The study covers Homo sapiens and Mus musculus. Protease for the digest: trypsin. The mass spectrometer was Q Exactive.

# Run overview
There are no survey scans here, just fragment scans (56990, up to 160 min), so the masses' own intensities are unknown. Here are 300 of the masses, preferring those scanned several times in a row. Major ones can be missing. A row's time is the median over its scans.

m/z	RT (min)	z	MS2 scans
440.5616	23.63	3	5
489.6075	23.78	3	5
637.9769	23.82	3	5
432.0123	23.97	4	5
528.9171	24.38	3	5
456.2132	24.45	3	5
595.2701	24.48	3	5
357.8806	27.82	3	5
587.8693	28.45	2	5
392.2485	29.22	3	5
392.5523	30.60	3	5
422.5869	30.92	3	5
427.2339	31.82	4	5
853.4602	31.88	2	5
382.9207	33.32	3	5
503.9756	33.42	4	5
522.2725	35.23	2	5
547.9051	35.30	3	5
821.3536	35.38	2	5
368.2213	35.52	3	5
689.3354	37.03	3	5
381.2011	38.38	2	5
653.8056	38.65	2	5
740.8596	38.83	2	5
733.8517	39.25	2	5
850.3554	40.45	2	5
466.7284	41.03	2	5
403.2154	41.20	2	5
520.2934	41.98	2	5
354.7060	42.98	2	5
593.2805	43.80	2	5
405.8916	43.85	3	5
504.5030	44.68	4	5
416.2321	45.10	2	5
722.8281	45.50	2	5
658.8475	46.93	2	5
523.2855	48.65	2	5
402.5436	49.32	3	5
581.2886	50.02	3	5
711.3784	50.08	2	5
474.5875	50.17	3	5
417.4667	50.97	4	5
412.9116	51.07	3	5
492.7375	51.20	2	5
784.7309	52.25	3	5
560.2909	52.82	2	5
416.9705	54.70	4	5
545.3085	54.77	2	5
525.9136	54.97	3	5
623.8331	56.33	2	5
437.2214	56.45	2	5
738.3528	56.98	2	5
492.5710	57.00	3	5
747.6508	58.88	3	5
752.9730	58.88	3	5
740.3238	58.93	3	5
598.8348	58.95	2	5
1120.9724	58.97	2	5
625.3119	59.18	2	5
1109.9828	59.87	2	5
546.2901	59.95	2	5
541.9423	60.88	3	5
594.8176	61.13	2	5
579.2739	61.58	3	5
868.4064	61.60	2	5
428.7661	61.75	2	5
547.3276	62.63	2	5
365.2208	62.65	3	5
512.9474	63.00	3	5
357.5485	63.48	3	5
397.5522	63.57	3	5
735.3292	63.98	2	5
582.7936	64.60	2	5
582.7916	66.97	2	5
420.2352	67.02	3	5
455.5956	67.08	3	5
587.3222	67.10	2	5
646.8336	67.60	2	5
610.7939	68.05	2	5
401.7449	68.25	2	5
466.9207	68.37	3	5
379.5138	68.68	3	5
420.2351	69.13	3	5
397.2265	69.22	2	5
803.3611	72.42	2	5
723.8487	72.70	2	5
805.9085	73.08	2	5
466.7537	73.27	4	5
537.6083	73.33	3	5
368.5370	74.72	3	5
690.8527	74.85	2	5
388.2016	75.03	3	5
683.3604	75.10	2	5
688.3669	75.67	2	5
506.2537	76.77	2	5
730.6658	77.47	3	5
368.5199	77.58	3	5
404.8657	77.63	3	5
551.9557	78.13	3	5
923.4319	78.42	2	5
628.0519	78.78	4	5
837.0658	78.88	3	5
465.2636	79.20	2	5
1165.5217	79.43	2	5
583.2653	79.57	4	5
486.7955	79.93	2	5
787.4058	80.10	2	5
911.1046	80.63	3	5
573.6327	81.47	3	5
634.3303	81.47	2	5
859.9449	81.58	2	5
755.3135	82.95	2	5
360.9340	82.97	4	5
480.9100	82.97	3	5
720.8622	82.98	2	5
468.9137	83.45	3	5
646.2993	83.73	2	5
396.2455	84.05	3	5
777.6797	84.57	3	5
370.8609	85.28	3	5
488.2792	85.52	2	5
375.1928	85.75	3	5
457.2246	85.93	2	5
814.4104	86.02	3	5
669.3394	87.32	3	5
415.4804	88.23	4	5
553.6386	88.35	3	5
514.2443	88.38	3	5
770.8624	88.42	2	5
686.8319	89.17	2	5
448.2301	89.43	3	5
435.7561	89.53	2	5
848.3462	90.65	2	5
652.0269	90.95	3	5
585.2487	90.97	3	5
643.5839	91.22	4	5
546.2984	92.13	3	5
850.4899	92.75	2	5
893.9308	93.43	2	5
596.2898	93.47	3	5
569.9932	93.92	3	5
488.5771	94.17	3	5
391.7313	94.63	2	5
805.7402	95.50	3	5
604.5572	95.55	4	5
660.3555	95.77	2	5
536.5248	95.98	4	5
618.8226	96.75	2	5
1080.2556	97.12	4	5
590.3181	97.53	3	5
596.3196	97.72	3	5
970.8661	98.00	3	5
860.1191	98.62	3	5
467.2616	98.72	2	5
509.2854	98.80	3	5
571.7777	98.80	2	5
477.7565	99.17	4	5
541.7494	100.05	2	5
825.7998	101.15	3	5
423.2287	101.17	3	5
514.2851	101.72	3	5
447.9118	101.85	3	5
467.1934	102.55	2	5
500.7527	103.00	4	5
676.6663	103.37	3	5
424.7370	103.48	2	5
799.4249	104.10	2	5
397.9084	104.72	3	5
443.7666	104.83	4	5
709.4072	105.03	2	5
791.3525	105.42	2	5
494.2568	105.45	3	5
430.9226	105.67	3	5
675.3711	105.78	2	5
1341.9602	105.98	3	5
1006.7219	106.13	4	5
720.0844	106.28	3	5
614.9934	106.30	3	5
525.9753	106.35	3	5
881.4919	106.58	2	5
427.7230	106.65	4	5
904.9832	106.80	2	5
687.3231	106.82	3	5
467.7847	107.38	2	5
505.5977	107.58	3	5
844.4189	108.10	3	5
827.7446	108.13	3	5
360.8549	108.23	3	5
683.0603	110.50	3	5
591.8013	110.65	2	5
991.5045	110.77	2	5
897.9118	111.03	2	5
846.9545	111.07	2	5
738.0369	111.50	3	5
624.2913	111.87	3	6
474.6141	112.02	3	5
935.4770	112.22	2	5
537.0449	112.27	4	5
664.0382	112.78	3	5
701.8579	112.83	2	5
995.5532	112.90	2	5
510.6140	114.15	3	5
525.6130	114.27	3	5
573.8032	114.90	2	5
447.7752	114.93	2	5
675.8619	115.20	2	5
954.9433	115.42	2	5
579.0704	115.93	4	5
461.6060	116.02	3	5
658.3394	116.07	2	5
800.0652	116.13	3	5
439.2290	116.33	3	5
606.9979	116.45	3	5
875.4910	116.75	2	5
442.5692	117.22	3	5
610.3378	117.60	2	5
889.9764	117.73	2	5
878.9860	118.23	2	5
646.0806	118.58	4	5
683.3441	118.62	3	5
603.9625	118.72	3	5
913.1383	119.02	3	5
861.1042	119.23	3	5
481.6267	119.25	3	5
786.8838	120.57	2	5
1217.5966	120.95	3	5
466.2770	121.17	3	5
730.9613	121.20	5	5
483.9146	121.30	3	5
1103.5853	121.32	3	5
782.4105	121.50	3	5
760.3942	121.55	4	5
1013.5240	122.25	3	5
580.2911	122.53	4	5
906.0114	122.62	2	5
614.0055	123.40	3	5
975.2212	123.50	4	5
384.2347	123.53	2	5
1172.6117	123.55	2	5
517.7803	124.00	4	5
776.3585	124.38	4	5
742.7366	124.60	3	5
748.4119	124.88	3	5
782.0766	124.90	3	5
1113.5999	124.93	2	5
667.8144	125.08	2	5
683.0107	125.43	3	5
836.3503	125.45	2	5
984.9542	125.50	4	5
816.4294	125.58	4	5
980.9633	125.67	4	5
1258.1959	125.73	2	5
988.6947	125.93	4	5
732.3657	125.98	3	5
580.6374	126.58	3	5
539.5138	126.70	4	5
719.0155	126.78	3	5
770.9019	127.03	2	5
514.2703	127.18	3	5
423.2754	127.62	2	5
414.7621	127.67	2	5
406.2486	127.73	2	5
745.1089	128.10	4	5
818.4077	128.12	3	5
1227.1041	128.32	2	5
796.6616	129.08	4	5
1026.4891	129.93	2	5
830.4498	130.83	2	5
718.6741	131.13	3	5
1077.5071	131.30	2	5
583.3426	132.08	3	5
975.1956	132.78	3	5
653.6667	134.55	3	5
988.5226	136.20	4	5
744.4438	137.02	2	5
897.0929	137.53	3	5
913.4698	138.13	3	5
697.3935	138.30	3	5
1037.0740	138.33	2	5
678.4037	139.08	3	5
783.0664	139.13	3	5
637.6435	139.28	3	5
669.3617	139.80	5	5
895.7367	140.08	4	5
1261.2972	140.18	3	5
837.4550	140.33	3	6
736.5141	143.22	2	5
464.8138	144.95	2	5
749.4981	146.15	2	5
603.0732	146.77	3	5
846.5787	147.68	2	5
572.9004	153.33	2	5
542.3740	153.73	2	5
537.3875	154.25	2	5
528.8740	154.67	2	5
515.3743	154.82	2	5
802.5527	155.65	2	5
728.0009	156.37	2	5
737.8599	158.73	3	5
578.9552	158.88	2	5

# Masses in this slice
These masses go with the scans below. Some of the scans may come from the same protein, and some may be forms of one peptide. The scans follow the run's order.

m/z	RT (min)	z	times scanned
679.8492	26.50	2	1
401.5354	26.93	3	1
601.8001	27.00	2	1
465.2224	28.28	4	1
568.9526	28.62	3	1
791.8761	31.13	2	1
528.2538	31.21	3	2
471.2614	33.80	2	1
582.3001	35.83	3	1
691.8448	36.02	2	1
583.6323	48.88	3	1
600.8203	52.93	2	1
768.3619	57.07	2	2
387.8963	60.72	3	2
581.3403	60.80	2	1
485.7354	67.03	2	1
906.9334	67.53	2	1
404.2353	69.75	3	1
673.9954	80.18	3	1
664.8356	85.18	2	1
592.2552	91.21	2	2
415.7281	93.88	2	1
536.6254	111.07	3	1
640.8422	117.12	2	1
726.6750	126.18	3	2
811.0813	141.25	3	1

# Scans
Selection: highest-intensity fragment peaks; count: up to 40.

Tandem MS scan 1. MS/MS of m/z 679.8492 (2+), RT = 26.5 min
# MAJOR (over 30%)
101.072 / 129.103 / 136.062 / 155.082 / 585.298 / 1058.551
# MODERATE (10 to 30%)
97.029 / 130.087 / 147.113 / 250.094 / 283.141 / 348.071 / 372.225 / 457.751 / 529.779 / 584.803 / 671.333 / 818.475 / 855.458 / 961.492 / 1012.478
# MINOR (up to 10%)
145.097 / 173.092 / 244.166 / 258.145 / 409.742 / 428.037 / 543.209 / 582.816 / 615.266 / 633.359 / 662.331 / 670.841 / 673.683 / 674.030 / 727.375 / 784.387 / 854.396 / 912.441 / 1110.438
Fragment annotation: 147.113 (y1); 961.492 (y8); 1058.551 (y9); 529.779 (y9^2+); 173.092 (b2); 129.103 (y1-H2O); 130.087 (y1-NH3); 258.145 (y2-NH3); 584.803 (y10-H2O^2+); 585.298 (y10-NH3^2+); 155.082 (b2-H2O); 283.141 (b3-H2O); 145.097 (a2); 670.841 (p-H2O^2+); 671.333 (p-NH3^2+); 543.209 (internal PSEND); 101.072 (imm. Q)
Leading candidate: ATQPSENDKLQK, 0.90

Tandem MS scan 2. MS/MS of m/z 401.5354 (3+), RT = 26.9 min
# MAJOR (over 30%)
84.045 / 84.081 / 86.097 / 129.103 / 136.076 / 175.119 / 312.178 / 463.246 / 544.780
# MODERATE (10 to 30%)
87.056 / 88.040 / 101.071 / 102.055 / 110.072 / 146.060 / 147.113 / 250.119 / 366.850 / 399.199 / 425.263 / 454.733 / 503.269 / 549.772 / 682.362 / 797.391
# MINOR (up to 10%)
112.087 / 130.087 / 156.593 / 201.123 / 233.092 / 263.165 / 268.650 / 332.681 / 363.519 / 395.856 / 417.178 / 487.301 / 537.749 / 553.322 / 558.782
Fragment annotation: 175.119 (y1); 312.178 (y2); 156.593 (y2^2+); 425.263 (y3); 553.322 (y4); 682.362 (y5); 797.391 (y6); 399.199 (y6^2+); 463.246 (y7^2+); 544.780 (y8^2+); 363.519 (y8^3+); 268.650 (y4-NH3^2+); 332.681 (y5-H2O^2+); 454.733 (y7-NH3^2+); 87.056 (a1); 250.119 (a2); 395.856 (p-NH3^3+); 84.045 (imm. E-H2O); 84.081 (imm. K-NH3); 86.097 (imm. L/I); 88.040 (imm. D); 101.071 (imm. Q); 102.055 (imm. E); 110.072 (imm. H); 112.087 (imm. R-NH3); 136.076 (imm. Y)
Leading candidate: NYKDEQLHR, 0.99

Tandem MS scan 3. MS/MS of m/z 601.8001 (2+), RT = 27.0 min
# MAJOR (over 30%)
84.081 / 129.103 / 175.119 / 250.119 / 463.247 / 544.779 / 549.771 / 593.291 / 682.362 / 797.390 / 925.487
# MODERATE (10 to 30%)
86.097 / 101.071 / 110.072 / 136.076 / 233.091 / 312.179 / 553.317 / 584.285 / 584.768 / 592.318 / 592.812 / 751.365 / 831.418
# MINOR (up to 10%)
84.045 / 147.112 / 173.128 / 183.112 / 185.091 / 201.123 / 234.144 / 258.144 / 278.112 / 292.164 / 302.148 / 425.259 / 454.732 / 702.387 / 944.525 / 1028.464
The same neutral mass as scan 2, in a different charge state and at about the same time. The peaks in common include that scan's y1, y2, y3, y4, y5, y6, y7^2+ and y8^2+.
Fragment annotation: 175.119 (y1); 312.179 (y2); 425.259 (y3); 553.317 (y4); 682.362 (y5); 797.390 (y6); 925.487 (y7); 463.247 (y7^2+); 544.779 (y8^2+); 278.112 (b2); 454.732 (y7-NH3^2+); 250.119 (a2); 593.291 (p-NH3^2+); 292.164 (internal YK); 84.045 (imm. E-H2O); 84.081 (imm. K-NH3); 86.097 (imm. L/I); 101.071 (imm. Q); 110.072 (imm. H); 136.076 (imm. Y)
Leading candidate: NYKDEQLHR, 0.99

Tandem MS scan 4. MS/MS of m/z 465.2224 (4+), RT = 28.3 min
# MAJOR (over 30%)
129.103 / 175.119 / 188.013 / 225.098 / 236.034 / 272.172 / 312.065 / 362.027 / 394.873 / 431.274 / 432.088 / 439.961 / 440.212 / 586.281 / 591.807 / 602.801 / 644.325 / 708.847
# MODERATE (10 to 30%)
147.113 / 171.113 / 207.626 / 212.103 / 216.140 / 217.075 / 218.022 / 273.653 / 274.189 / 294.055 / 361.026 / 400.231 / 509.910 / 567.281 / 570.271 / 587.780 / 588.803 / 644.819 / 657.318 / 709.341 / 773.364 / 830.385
Fragment annotation: 147.113 (y1); 431.274 (y3); 216.140 (y3^2+); 273.653 (y4^2+); 587.780 (y9^2+); 644.325 (y10^2+); 708.847 (y11^2+); 773.364 (y12^2+); 830.385 (y13^2+); 586.281 (y14^3+); 439.961 (y14^4+); 129.103 (y1-H2O); 207.626 (y3-NH3^2+); 171.113 (a2); 440.212 (y14^4+ isotope)
Leading candidate: TPNEEIDRQNDDQRK, 0.99

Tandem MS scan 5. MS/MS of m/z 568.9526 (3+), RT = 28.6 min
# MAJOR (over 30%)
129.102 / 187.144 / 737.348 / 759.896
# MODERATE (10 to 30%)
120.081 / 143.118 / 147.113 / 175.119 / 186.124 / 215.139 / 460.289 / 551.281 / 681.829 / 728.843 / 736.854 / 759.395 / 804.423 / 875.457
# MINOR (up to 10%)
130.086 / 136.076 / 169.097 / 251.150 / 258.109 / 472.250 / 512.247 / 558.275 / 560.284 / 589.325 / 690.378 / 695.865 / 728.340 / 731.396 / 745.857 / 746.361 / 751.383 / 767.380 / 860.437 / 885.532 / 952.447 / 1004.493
Fragment annotation: 147.113 (y1); 460.289 (y4); 589.325 (y5); 690.378 (y6); 804.423 (y7); 875.457 (y8); 1004.493 (y9); 681.829 (y12^2+); 745.857 (y13^2+); 215.139 (b2); 129.102 (y1-H2O); 130.086 (y1-NH3); 558.275 (y10-NH3^2+); 736.854 (y13-H2O^2+); 737.348 (y13-NH3^2+); 187.144 (a2); 258.109 (internal EQ); 746.361 (y13^2+ isotope)
Leading candidate: TLQTEQEANTEGQKK, 0.99

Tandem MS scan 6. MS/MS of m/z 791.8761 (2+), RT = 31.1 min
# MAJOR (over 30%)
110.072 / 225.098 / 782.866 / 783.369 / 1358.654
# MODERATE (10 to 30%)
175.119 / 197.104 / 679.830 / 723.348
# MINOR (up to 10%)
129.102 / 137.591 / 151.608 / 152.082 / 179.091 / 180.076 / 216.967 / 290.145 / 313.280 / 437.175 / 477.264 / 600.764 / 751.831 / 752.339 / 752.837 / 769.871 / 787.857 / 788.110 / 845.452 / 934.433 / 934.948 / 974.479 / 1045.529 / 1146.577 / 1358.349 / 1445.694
Fragment annotation: 175.119 (y1); 290.145 (y2); 845.452 (y7); 974.479 (y8); 1045.529 (y9); 1146.577 (y10); 1358.654 (y12); 679.830 (y12^2+); 1445.694 (y13); 723.348 (y13^2+); 225.098 (b2); 437.175 (b4); 197.104 (a2); 782.866 (p-H2O^2+); 783.369 (p-NH3^2+); 110.072 (imm. H)
Leading candidate: HSPDTAEGQLKEDR, 0.99

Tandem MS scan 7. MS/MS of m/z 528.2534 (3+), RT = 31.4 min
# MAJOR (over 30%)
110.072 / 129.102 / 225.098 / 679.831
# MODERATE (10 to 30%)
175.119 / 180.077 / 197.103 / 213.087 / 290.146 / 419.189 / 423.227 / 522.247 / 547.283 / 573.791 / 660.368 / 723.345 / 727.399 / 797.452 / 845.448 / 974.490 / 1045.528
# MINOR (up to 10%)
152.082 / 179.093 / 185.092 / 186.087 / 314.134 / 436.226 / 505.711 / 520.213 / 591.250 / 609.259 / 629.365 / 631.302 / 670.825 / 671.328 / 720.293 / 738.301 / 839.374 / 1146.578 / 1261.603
The same neutral mass as scan 6, at another charge and at about the same time. Shared peaks include scan 6's y1, y2, y7, y8, y9, y10, y12^2+ and y13^2+.
Fragment annotation: 175.119 (y1); 290.146 (y2); 419.189 (y3); 547.283 (y4); 660.368 (y5); 845.448 (y7); 423.227 (y7^2+); 974.490 (y8); 1045.528 (y9); 1146.578 (y10); 573.791 (y10^2+); 1261.603 (y11); 631.302 (y11^2+); 679.831 (y12^2+); 723.345 (y13^2+); 225.098 (b2); 609.259 (b6); 738.301 (b7); 670.825 (y12-H2O^2+); 520.213 (b5-H2O); 591.250 (b6-H2O); 720.293 (b7-H2O); 197.103 (a2); 522.247 (p-H2O^3+); 185.092 (internal SP); 186.087 (internal GQ); 213.087 (internal PD); 314.134 (internal PDT); 110.072 (imm. H); 671.328 (y12-H2O^2+ isotope)
Leading candidate: HSPDTAEGQLKEDR, 0.99

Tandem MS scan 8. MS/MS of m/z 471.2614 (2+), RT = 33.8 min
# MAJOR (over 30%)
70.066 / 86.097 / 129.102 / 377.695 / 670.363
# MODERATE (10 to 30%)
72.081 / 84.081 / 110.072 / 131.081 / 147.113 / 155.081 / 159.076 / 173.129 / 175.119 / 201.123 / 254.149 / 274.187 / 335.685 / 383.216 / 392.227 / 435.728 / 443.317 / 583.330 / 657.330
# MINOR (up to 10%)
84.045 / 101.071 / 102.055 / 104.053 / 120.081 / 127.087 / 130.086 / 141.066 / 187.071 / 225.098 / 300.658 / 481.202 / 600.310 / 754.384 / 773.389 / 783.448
Fragment annotation: 175.119 (y1); 383.216 (y3); 583.330 (y5); 670.363 (y6); 335.685 (y6^2+); 783.448 (y7); 392.227 (y7^2+); 159.076 (b2); 141.066 (b2-H2O); 254.149 (b3-H2O); 131.081 (a2); 173.129 (internal SL-CO); 201.123 (internal SL); 225.098 (internal SH); 86.097 (imm. L/I); 110.072 (imm. H)
Leading candidate: ASLSLSHAR, 0.99

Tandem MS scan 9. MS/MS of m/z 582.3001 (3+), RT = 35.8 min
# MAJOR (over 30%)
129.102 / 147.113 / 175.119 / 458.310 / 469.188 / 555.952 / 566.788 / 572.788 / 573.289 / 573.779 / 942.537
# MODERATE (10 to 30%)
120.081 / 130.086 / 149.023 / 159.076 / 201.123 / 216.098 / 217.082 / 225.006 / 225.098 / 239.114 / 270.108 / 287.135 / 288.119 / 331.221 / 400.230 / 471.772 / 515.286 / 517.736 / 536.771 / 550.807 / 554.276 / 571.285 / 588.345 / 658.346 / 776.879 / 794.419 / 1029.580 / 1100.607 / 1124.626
Fragment annotation: 175.119 (y1); 588.345 (y5); 942.537 (y9); 471.772 (y9^2+); 515.286 (y10^2+); 1100.607 (y11); 550.807 (y11^2+); 658.346 (y13^2+); 159.076 (b2); 288.119 (b3); 270.108 (b3-H2O); 776.879 (b17-H2O^2+); 287.135 (internal ASQ)
Leading candidate: ASEAASQASPSAVTSKPR, 0.90

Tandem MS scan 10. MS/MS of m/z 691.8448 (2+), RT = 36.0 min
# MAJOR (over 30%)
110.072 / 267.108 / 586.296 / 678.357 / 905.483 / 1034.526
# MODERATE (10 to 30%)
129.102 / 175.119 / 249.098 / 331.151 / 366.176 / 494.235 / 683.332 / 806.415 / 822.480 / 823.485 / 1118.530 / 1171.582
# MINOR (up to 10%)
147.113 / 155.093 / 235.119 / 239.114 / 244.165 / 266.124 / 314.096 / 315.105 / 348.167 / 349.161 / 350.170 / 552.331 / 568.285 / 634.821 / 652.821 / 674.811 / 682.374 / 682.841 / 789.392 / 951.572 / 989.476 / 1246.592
Fragment annotation: 175.119 (y1); 678.357 (y6); 806.415 (y7); 905.483 (y8); 1034.526 (y9); 1171.582 (y10); 586.296 (y10^2+); 634.821 (y11^2+); 349.161 (b3); 789.392 (y7-NH3); 331.151 (b3-H2O); 682.841 (p-H2O^2+); 683.332 (p-NH3^2+); 235.119 (internal PH); 239.114 (internal HE-CO); 249.098 (internal HE-H2O); 267.108 (internal HE); 348.167 (internal HEV-H2O); 366.176 (internal HEV); 494.235 (internal HEVQ); 110.072 (imm. H)
Leading candidate: NPHEVQPAYATR, 0.99

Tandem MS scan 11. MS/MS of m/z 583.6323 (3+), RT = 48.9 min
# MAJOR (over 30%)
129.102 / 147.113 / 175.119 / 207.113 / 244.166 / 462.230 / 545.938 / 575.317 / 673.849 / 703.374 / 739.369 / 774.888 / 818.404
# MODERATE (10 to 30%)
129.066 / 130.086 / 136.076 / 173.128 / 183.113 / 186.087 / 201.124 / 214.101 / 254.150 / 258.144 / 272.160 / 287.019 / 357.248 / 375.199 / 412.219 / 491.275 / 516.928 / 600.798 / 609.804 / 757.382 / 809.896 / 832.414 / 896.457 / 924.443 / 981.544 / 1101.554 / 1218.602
Fragment annotation: 175.119 (y1); 375.199 (y3); 462.230 (y4); 575.317 (y5); 703.374 (y6); 832.414 (y7); 1218.602 (y10); 609.804 (y10^2+); 673.849 (y11^2+); 739.369 (y12^2+); 774.888 (y13^2+); 516.928 (y13^3+); 818.404 (y14^2+); 545.938 (y14^3+); 201.124 (b2); 272.160 (b3); 600.798 (y10-H2O^2+); 809.896 (y14-NH3^2+); 183.113 (b2-H2O); 254.150 (b3-H2O); 173.128 (a2); 244.166 (a3); 258.144 (internal KE)
Leading candidate: ISAMKEEKEQLSAER, 0.99

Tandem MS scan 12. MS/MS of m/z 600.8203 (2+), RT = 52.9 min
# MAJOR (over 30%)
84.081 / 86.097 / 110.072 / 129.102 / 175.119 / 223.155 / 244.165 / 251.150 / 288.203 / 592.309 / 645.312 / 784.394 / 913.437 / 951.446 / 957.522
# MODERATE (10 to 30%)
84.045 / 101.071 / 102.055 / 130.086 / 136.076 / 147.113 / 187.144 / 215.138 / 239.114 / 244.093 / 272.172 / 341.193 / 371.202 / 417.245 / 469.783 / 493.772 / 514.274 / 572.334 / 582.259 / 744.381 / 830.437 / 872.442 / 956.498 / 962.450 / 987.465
Fragment annotation: 175.119 (y1); 288.203 (y2); 417.245 (y3); 830.437 (y7); 371.202 (b3); 784.394 (b7); 913.437 (b8); 592.309 (p-NH3^2+); 84.045 (imm. E-H2O); 86.097 (imm. L/I); 102.055 (imm. E)
Leading candidate: RVDALNDEIR, 0.90
Another precursor seems to contribute: LTDQVMQNPR, charge 2, m/z 601.30; its peaks: 215.138 (b2); 272.172 (y2); 514.274 (y4); 645.312 (y5); 744.381 (y6); 872.442 (y7); 987.465 (y8)

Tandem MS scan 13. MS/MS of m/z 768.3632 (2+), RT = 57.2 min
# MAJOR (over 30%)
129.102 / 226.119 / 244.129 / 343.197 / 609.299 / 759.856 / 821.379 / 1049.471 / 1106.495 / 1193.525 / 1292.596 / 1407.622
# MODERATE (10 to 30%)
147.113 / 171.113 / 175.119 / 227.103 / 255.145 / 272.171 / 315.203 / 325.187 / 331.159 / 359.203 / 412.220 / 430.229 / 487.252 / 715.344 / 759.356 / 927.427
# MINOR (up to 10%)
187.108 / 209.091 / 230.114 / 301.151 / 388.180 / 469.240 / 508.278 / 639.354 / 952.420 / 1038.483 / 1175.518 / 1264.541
Fragment annotation: 175.119 (y1); 272.171 (y2); 359.203 (y3); 609.299 (y5); 821.379 (y7); 952.420 (y8); 1049.471 (y9); 1106.495 (y10); 1193.525 (y11); 1292.596 (y12); 1407.622 (y13); 244.129 (b2); 343.197 (b3); 430.229 (b4); 487.252 (b5); 715.344 (b7); 927.427 (b9); 1264.541 (b12); 255.145 (y2-NH3); 1175.518 (y11-H2O); 226.119 (b2-H2O); 227.103 (b2-NH3); 325.187 (b3-H2O); 412.220 (b4-H2O); 469.240 (b5-H2O); 315.203 (a3); 759.356 (p-H2O^2+); 187.108 (internal VS); 759.856 (p-H2O^2+ isotope)
Leading candidate: KDVSGPMPDSYSPR, 0.99

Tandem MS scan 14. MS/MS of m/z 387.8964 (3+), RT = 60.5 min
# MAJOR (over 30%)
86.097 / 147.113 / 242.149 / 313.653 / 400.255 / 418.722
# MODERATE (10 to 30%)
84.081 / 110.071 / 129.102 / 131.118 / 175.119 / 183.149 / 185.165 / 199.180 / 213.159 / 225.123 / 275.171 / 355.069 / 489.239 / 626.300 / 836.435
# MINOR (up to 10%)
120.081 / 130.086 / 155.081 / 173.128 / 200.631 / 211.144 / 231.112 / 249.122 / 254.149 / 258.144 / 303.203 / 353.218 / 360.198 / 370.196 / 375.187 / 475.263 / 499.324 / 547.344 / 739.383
Fragment annotation: 175.119 (y1); 360.198 (y3); 489.239 (y4); 626.300 (y5); 313.653 (y5^2+); 739.383 (y6); 370.196 (y6^2+); 836.435 (y7); 418.722 (y7^2+); 475.263 (y8^2+); 213.159 (b2); 185.165 (a2); 183.149 (internal IP-CO); 211.144 (internal IP); 86.097 (imm. L/I); 110.071 (imm. H)
Leading candidate: VLIPIHEANR, 0.99

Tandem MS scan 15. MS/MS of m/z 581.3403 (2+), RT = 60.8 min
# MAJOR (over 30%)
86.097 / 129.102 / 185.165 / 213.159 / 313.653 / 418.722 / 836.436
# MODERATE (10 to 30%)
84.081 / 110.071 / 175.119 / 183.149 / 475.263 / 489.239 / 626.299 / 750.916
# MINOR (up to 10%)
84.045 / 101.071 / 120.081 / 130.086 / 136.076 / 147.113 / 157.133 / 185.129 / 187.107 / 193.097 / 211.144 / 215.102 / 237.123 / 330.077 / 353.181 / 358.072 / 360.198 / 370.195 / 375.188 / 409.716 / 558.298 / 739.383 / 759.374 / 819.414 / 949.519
Same neutral mass as scan 14, in a different charge state and at about the same time. Recurring here: scan 14's y4, y5, y5^2+, y6, y6^2+, y7, y7^2+ and y8^2+.
Fragment annotation: 175.119 (y1); 360.198 (y3); 489.239 (y4); 626.299 (y5); 313.653 (y5^2+); 739.383 (y6); 370.195 (y6^2+); 836.436 (y7); 418.722 (y7^2+); 949.519 (y8); 475.263 (y8^2+); 213.159 (b2); 819.414 (y7-NH3); 409.716 (y7-H2O^2+); 185.165 (a2); 183.149 (internal IP-CO); 211.144 (internal IP); 84.045 (imm. E-H2O); 86.097 (imm. L/I); 110.071 (imm. H)
Leading candidate: VLIPIHEANR, 0.99

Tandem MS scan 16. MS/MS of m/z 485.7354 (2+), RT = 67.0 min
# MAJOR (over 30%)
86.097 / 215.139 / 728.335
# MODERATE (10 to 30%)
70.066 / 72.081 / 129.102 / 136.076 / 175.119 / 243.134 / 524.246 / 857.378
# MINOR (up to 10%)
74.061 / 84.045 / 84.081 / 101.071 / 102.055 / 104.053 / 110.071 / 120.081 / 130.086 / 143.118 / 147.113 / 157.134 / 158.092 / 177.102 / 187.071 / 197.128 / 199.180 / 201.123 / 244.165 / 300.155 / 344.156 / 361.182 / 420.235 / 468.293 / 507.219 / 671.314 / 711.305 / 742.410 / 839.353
Fragment annotation: 175.119 (y1); 361.182 (y3); 524.246 (y4); 671.314 (y5); 728.335 (y6); 857.378 (y7); 243.134 (b2); 300.155 (b3); 158.092 (y1-NH3); 344.156 (y3-NH3); 507.219 (y4-NH3); 711.305 (y6-NH3); 215.139 (a2); 187.071 (internal EG); 84.045 (imm. E-H2O); 86.097 (imm. L/I); 102.055 (imm. E); 120.081 (imm. F); 136.076 (imm. Y)
Leading candidate: LEGFYGER, 0.99

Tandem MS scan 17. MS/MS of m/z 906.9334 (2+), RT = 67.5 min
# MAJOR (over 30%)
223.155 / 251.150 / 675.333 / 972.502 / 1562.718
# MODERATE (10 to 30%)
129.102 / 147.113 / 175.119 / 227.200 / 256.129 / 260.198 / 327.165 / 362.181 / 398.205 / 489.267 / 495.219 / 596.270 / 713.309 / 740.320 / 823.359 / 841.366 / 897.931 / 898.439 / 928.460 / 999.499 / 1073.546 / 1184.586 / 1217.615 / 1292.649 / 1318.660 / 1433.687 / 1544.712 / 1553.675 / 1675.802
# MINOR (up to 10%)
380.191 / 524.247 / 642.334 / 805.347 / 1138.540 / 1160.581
Fragment annotation: 147.113 (y1); 260.198 (y2); 489.267 (y4); 675.333 (y6); 972.502 (y9); 1073.546 (y10); 1160.581 (y11); 1217.615 (y12); 1318.660 (y13); 1433.687 (y14); 1562.718 (y15); 1675.802 (y16); 251.150 (b2); 380.191 (b3); 495.219 (b4); 596.270 (b5); 740.320 (b7); 841.366 (b8); 1138.540 (b11); 1553.675 (b15); 129.102 (y1-H2O); 1544.712 (y15-H2O); 362.181 (b3-H2O); 823.359 (b8-H2O); 223.155 (a2); 897.931 (p-H2O^2+); 898.439 (p-H2O^2+ isotope)
Leading candidate: HIEDTGSTPSIGENDLK, 0.99

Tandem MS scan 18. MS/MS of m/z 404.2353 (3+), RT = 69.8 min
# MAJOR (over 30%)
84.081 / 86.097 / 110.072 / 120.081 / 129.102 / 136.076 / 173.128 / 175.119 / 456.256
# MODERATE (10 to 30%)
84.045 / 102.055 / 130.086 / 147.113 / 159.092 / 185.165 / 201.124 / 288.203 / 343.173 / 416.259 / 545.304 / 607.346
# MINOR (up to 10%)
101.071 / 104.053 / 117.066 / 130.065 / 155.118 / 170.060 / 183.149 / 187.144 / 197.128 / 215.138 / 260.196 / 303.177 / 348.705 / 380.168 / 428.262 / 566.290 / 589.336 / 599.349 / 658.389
Fragment annotation: 175.119 (y1); 303.177 (y2); 416.259 (y3); 545.304 (y4); 658.389 (y5); 343.173 (b3); 456.256 (b4); 428.262 (a4); 84.045 (imm. E-H2O); 86.097 (imm. L/I); 101.071 (imm. Q); 102.055 (imm. E)
Leading candidate: RGEIPLELQR, 0.99

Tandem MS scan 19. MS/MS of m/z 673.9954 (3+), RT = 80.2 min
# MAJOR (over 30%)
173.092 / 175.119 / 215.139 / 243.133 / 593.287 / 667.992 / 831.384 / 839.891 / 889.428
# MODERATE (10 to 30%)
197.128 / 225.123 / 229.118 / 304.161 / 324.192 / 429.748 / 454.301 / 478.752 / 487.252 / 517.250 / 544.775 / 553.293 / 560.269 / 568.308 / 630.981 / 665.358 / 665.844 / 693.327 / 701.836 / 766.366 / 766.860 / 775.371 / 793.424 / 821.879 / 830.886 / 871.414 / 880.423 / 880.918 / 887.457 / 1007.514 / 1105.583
Fragment annotation: 175.119 (y1); 304.161 (y2); 429.748 (y6^2+); 544.775 (y8^2+); 701.836 (y11^2+); 775.371 (y12^2+); 839.891 (y13^2+); 889.428 (y14^2+); 630.981 (y15^3+); 243.133 (b2); 478.752 (y7-NH3^2+); 593.287 (y9-H2O^2+); 693.327 (y11-NH3^2+); 766.366 (y12-H2O^2+); 766.860 (y12-NH3^2+); 830.886 (y13-H2O^2+); 831.384 (y13-NH3^2+); 880.423 (y14-H2O^2+); 880.918 (y14-NH3^2+); 225.123 (b2-H2O); 324.192 (b3-H2O); 215.139 (a2); 667.992 (p-H2O^3+); 229.118 (internal VE)
Leading candidate: ELVEFAQDDDRLREER, 0.99

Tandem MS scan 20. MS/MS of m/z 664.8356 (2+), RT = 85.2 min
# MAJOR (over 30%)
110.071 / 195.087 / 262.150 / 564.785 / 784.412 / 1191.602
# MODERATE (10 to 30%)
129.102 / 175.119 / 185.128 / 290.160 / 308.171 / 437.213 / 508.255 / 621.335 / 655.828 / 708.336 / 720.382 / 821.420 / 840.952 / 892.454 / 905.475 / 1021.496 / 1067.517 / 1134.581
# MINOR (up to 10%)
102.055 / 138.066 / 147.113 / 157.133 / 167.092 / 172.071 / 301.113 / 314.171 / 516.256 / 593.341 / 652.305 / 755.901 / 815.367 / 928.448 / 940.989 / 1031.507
Fragment annotation: 175.119 (y1); 262.150 (y2); 708.336 (y6); 821.420 (y7); 892.454 (y8); 1021.496 (y9); 1134.581 (y10); 1191.602 (y11); 195.087 (b2); 308.171 (b3); 437.213 (b4); 508.255 (b5); 621.335 (b6); 1067.517 (b10); 290.160 (b3-H2O); 167.092 (a2); 593.341 (a6); 655.828 (p-H2O^2+); 157.133 (internal AI-CO); 185.128 (internal AI); 314.171 (internal LEA); 102.055 (imm. E); 110.071 (imm. H)
Leading candidate: HGLEAISIMDSR, 0.99

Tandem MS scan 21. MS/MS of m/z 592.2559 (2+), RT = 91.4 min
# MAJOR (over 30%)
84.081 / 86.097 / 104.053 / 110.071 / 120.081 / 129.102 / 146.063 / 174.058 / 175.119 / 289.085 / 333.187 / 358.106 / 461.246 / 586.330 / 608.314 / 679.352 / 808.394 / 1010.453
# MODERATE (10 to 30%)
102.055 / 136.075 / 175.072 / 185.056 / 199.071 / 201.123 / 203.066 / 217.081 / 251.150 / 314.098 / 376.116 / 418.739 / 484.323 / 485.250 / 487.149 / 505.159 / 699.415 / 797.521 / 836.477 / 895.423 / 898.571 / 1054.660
Fragment annotation: 175.119 (y1); 333.187 (y3); 461.246 (y4); 608.314 (y5); 679.352 (y6); 808.394 (y7); 895.423 (y8); 1010.453 (y9); 174.058 (b1); 289.085 (b2); 376.116 (b3); 505.159 (b4); 358.106 (b3-H2O); 487.149 (b4-H2O); 146.063 (a1); 175.072 (internal DS-CO); 185.056 (internal DS-H2O); 199.071 (internal SE-H2O); 203.066 (internal DS); 217.081 (internal SE); 102.055 (imm. E); 104.053 (imm. M); 120.081 (imm. F)
Leading candidate: [Acetyl]-MDSEAFQSAR, 0.99
Another precursor seems to contribute: KGVTSILPVLR, charge 2, m/z 591.88; its peaks: 484.323 (y4); 797.521 (y7); 898.571 (y8); 1054.660 (y10)

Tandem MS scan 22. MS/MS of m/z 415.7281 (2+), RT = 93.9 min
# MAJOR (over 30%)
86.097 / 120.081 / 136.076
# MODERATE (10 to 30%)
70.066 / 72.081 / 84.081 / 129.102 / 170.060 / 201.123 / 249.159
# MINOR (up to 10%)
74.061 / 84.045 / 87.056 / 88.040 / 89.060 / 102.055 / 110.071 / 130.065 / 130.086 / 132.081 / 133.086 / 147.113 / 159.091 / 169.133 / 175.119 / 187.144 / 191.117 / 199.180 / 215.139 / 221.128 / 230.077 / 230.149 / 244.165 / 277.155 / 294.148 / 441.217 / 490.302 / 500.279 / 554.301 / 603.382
Fragment annotation: none
Leading candidate: unidentified

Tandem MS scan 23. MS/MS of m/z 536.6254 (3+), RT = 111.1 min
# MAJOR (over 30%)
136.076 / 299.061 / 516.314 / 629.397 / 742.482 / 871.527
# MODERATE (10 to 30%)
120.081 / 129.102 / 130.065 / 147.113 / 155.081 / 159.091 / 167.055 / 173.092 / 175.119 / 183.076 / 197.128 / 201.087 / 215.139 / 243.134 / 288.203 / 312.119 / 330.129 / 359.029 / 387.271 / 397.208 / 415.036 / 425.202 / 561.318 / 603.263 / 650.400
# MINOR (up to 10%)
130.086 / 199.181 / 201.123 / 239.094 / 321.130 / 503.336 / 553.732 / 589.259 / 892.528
Fragment annotation: 175.119 (y1); 503.336 (y4); 650.400 (y5); 892.528 (y7); 561.318 (y9^2+); 120.081 (imm. F)
Leading candidate: MNQLTQELFSLKR, 0.90
Another precursor seems to contribute: EAEILEVLR, charge 2, m/z 536.31; its peaks: 201.087 (b2); 288.203 (y2); 330.129 (b3); 387.271 (y3); 516.314 (y4); 629.397 (y5); 742.482 (y6); 871.527 (y7)

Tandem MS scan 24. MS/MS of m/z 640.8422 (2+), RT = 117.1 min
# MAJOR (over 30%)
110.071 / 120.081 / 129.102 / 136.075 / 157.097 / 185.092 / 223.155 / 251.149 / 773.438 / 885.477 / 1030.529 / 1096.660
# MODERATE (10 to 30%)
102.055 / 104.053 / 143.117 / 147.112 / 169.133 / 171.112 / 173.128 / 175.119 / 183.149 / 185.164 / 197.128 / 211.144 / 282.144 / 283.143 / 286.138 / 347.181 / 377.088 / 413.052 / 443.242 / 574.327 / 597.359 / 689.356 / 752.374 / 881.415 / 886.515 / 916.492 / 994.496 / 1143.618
Fragment annotation: 175.119 (y1); 916.492 (y7); 1030.529 (y8); 1143.618 (y9); 251.149 (b2); 347.181 (b3-H2O); 223.155 (a2); 102.055 (imm. E); 110.071 (imm. H)
Leading candidate: HINWEELLAR, 0.90
Another precursor seems to contribute: VGEIEFEGLMR, charge 2, m/z 640.32; its peaks: 157.097 (b2); 286.138 (b3); 752.374 (y6); 881.415 (y7); 994.496 (y8)

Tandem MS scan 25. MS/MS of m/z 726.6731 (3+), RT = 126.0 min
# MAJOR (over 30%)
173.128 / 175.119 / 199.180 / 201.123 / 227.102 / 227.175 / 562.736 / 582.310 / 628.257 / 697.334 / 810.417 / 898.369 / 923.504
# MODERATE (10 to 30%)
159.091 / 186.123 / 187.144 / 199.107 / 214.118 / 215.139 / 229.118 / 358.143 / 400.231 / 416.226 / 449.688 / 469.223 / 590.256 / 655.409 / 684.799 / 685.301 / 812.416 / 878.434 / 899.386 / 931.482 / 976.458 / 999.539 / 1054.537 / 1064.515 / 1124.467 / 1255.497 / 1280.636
Fragment annotation: 175.119 (y1); 469.223 (y3); 582.310 (y4); 697.334 (y5); 810.417 (y6); 923.504 (y7); 1054.537 (y8); 1280.636 (y10); 898.369 (b7); 449.688 (b7^2+); 1124.467 (b9); 562.736 (b9^2+); 1255.497 (b10); 628.257 (b10^2+); 684.799 (b11^2+); 199.107 (internal PE-CO); 199.180 (internal LI-CO); 201.123 (internal ID-CO); 227.102 (internal PE); 227.175 (internal LI); 229.118 (internal ID); 358.143 (internal PEM); 685.301 (b11^2+ isotope)
Leading candidate: MKEHQEDPEMLIDLMYR, 0.99

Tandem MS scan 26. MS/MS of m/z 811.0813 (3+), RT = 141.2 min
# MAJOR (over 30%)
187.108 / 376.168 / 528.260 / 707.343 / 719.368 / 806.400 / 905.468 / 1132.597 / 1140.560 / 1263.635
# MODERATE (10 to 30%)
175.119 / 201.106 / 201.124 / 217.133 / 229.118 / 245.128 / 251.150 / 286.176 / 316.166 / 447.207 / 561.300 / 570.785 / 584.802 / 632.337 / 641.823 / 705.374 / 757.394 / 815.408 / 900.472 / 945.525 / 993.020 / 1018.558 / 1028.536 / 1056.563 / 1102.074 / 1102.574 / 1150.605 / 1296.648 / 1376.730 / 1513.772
Fragment annotation: 175.119 (y1); 561.300 (y5); 632.337 (y6); 719.368 (y7); 806.400 (y8); 905.468 (y9); 1018.558 (y10); 1132.597 (y11); 1263.635 (y12); 1376.730 (y13); 1513.772 (y14); 757.394 (y14^2+); 993.020 (y18^2+); 1028.536 (y19^2+); 1102.074 (y20^2+); 1150.605 (y21^2+); 376.168 (b3); 447.207 (b4); 528.260 (b9^2+); 584.802 (b10^2+); 707.343 (b12^2+); 201.106 (a2); 187.108 (internal VS); 201.124 (internal SL); 217.133 (internal PF-CO); 245.128 (internal PF); 251.150 (internal IH); 286.176 (internal TAI); 316.166 (internal PFA); 1102.574 (y20^2+ isotope)
Leading candidate: MPFAWTAIHLMNIVSSAGSLER, 0.99

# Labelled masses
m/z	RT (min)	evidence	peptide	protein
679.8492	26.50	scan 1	ATQPSENDKLQK	AKAP9
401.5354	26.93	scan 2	NYKDEQLHR	RICTOR
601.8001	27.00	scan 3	NYKDEQLHR	RICTOR
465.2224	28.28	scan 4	TPNEEIDRQNDDQRK	DOCK7
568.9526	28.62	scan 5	TLQTEQEANTEGQKK	AKAP9
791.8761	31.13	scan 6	HSPDTAEGQLKEDR	RICTOR
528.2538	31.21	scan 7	HSPDTAEGQLKEDR	RICTOR
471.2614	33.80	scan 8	ASLSLSHAR	DGLUCY
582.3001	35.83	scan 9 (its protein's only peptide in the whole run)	ASEAASQASPSAVTSKPR	MYO15B (rests on one peptide)
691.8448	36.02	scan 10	NPHEVQPAYATR	EGLN1
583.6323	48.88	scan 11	ISAMKEEKEQLSAER	SMC3
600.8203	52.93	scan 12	RVDALNDEIR	SMC3
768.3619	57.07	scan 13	KDVSGPMPDSYSPR	VARS1
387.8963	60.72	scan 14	VLIPIHEANR	DOCK7
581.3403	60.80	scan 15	VLIPIHEANR	DOCK7
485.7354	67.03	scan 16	LEGFYGER	DOCK7
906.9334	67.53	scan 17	HIEDTGSTPSIGENDLK	RICTOR
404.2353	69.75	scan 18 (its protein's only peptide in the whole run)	RGEIPLELQR	UBXN2B (rests on one peptide)
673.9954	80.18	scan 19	ELVEFAQDDDRLREER	CLINT1
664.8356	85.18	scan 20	HGLEAISIMDSR	VARS1
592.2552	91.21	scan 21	[Acetyl]-MDSEAFQSAR	PPP1R13L
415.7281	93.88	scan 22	unlabelled	-
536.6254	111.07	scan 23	MNQLTQELFSLKR	AKAP9
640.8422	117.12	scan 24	HINWEELLAR	RPS6KB1
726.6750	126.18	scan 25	MKEHQEDPEMLIDLMYR	DOCK7 (or a close relative)
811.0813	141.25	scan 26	MPFAWTAIHLMNIVSSAGSLER	DOCK7

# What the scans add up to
- Scans 1, 5 and 23: 3 peptides of A-kinase anchor protein 9 (AKAP9, Q99996). These scans cover residues 1086-1097, 2423-2435 and 3390-3404 of its 3907 residues.
- Scans 2, 3, 6, 7 and 17: 3 peptides of Rapamycin-insensitive companion of mTOR (RICTOR, Q6R327). These scans cover residues 264-277, 564-572 and 1168-1184 of its 1708 residues.
- Scans 4, 14, 15, 16, 25 and 26: 5 peptides of Dedicator of cytokinesis protein 7 (DOCK7, Q96N67). These scans cover residues 214-228, 396-417, 1659-1675, 1800-1809 and 1877-1884 of its 2140 residues. 1 of the peptides could also come from a close relative.
- Scans 11 and 12: 2 peptides of Structural maintenance of chromosomes protein 3 (SMC3, Q9UQE7). These scans cover residues 281-295 and 796-805 of its 1217 residues.
- Scans 13 and 20: 2 peptides of Valine--tRNA ligase (VARS1, P26640). These scans cover residues 290-303 and 607-618 of its 1264 residues.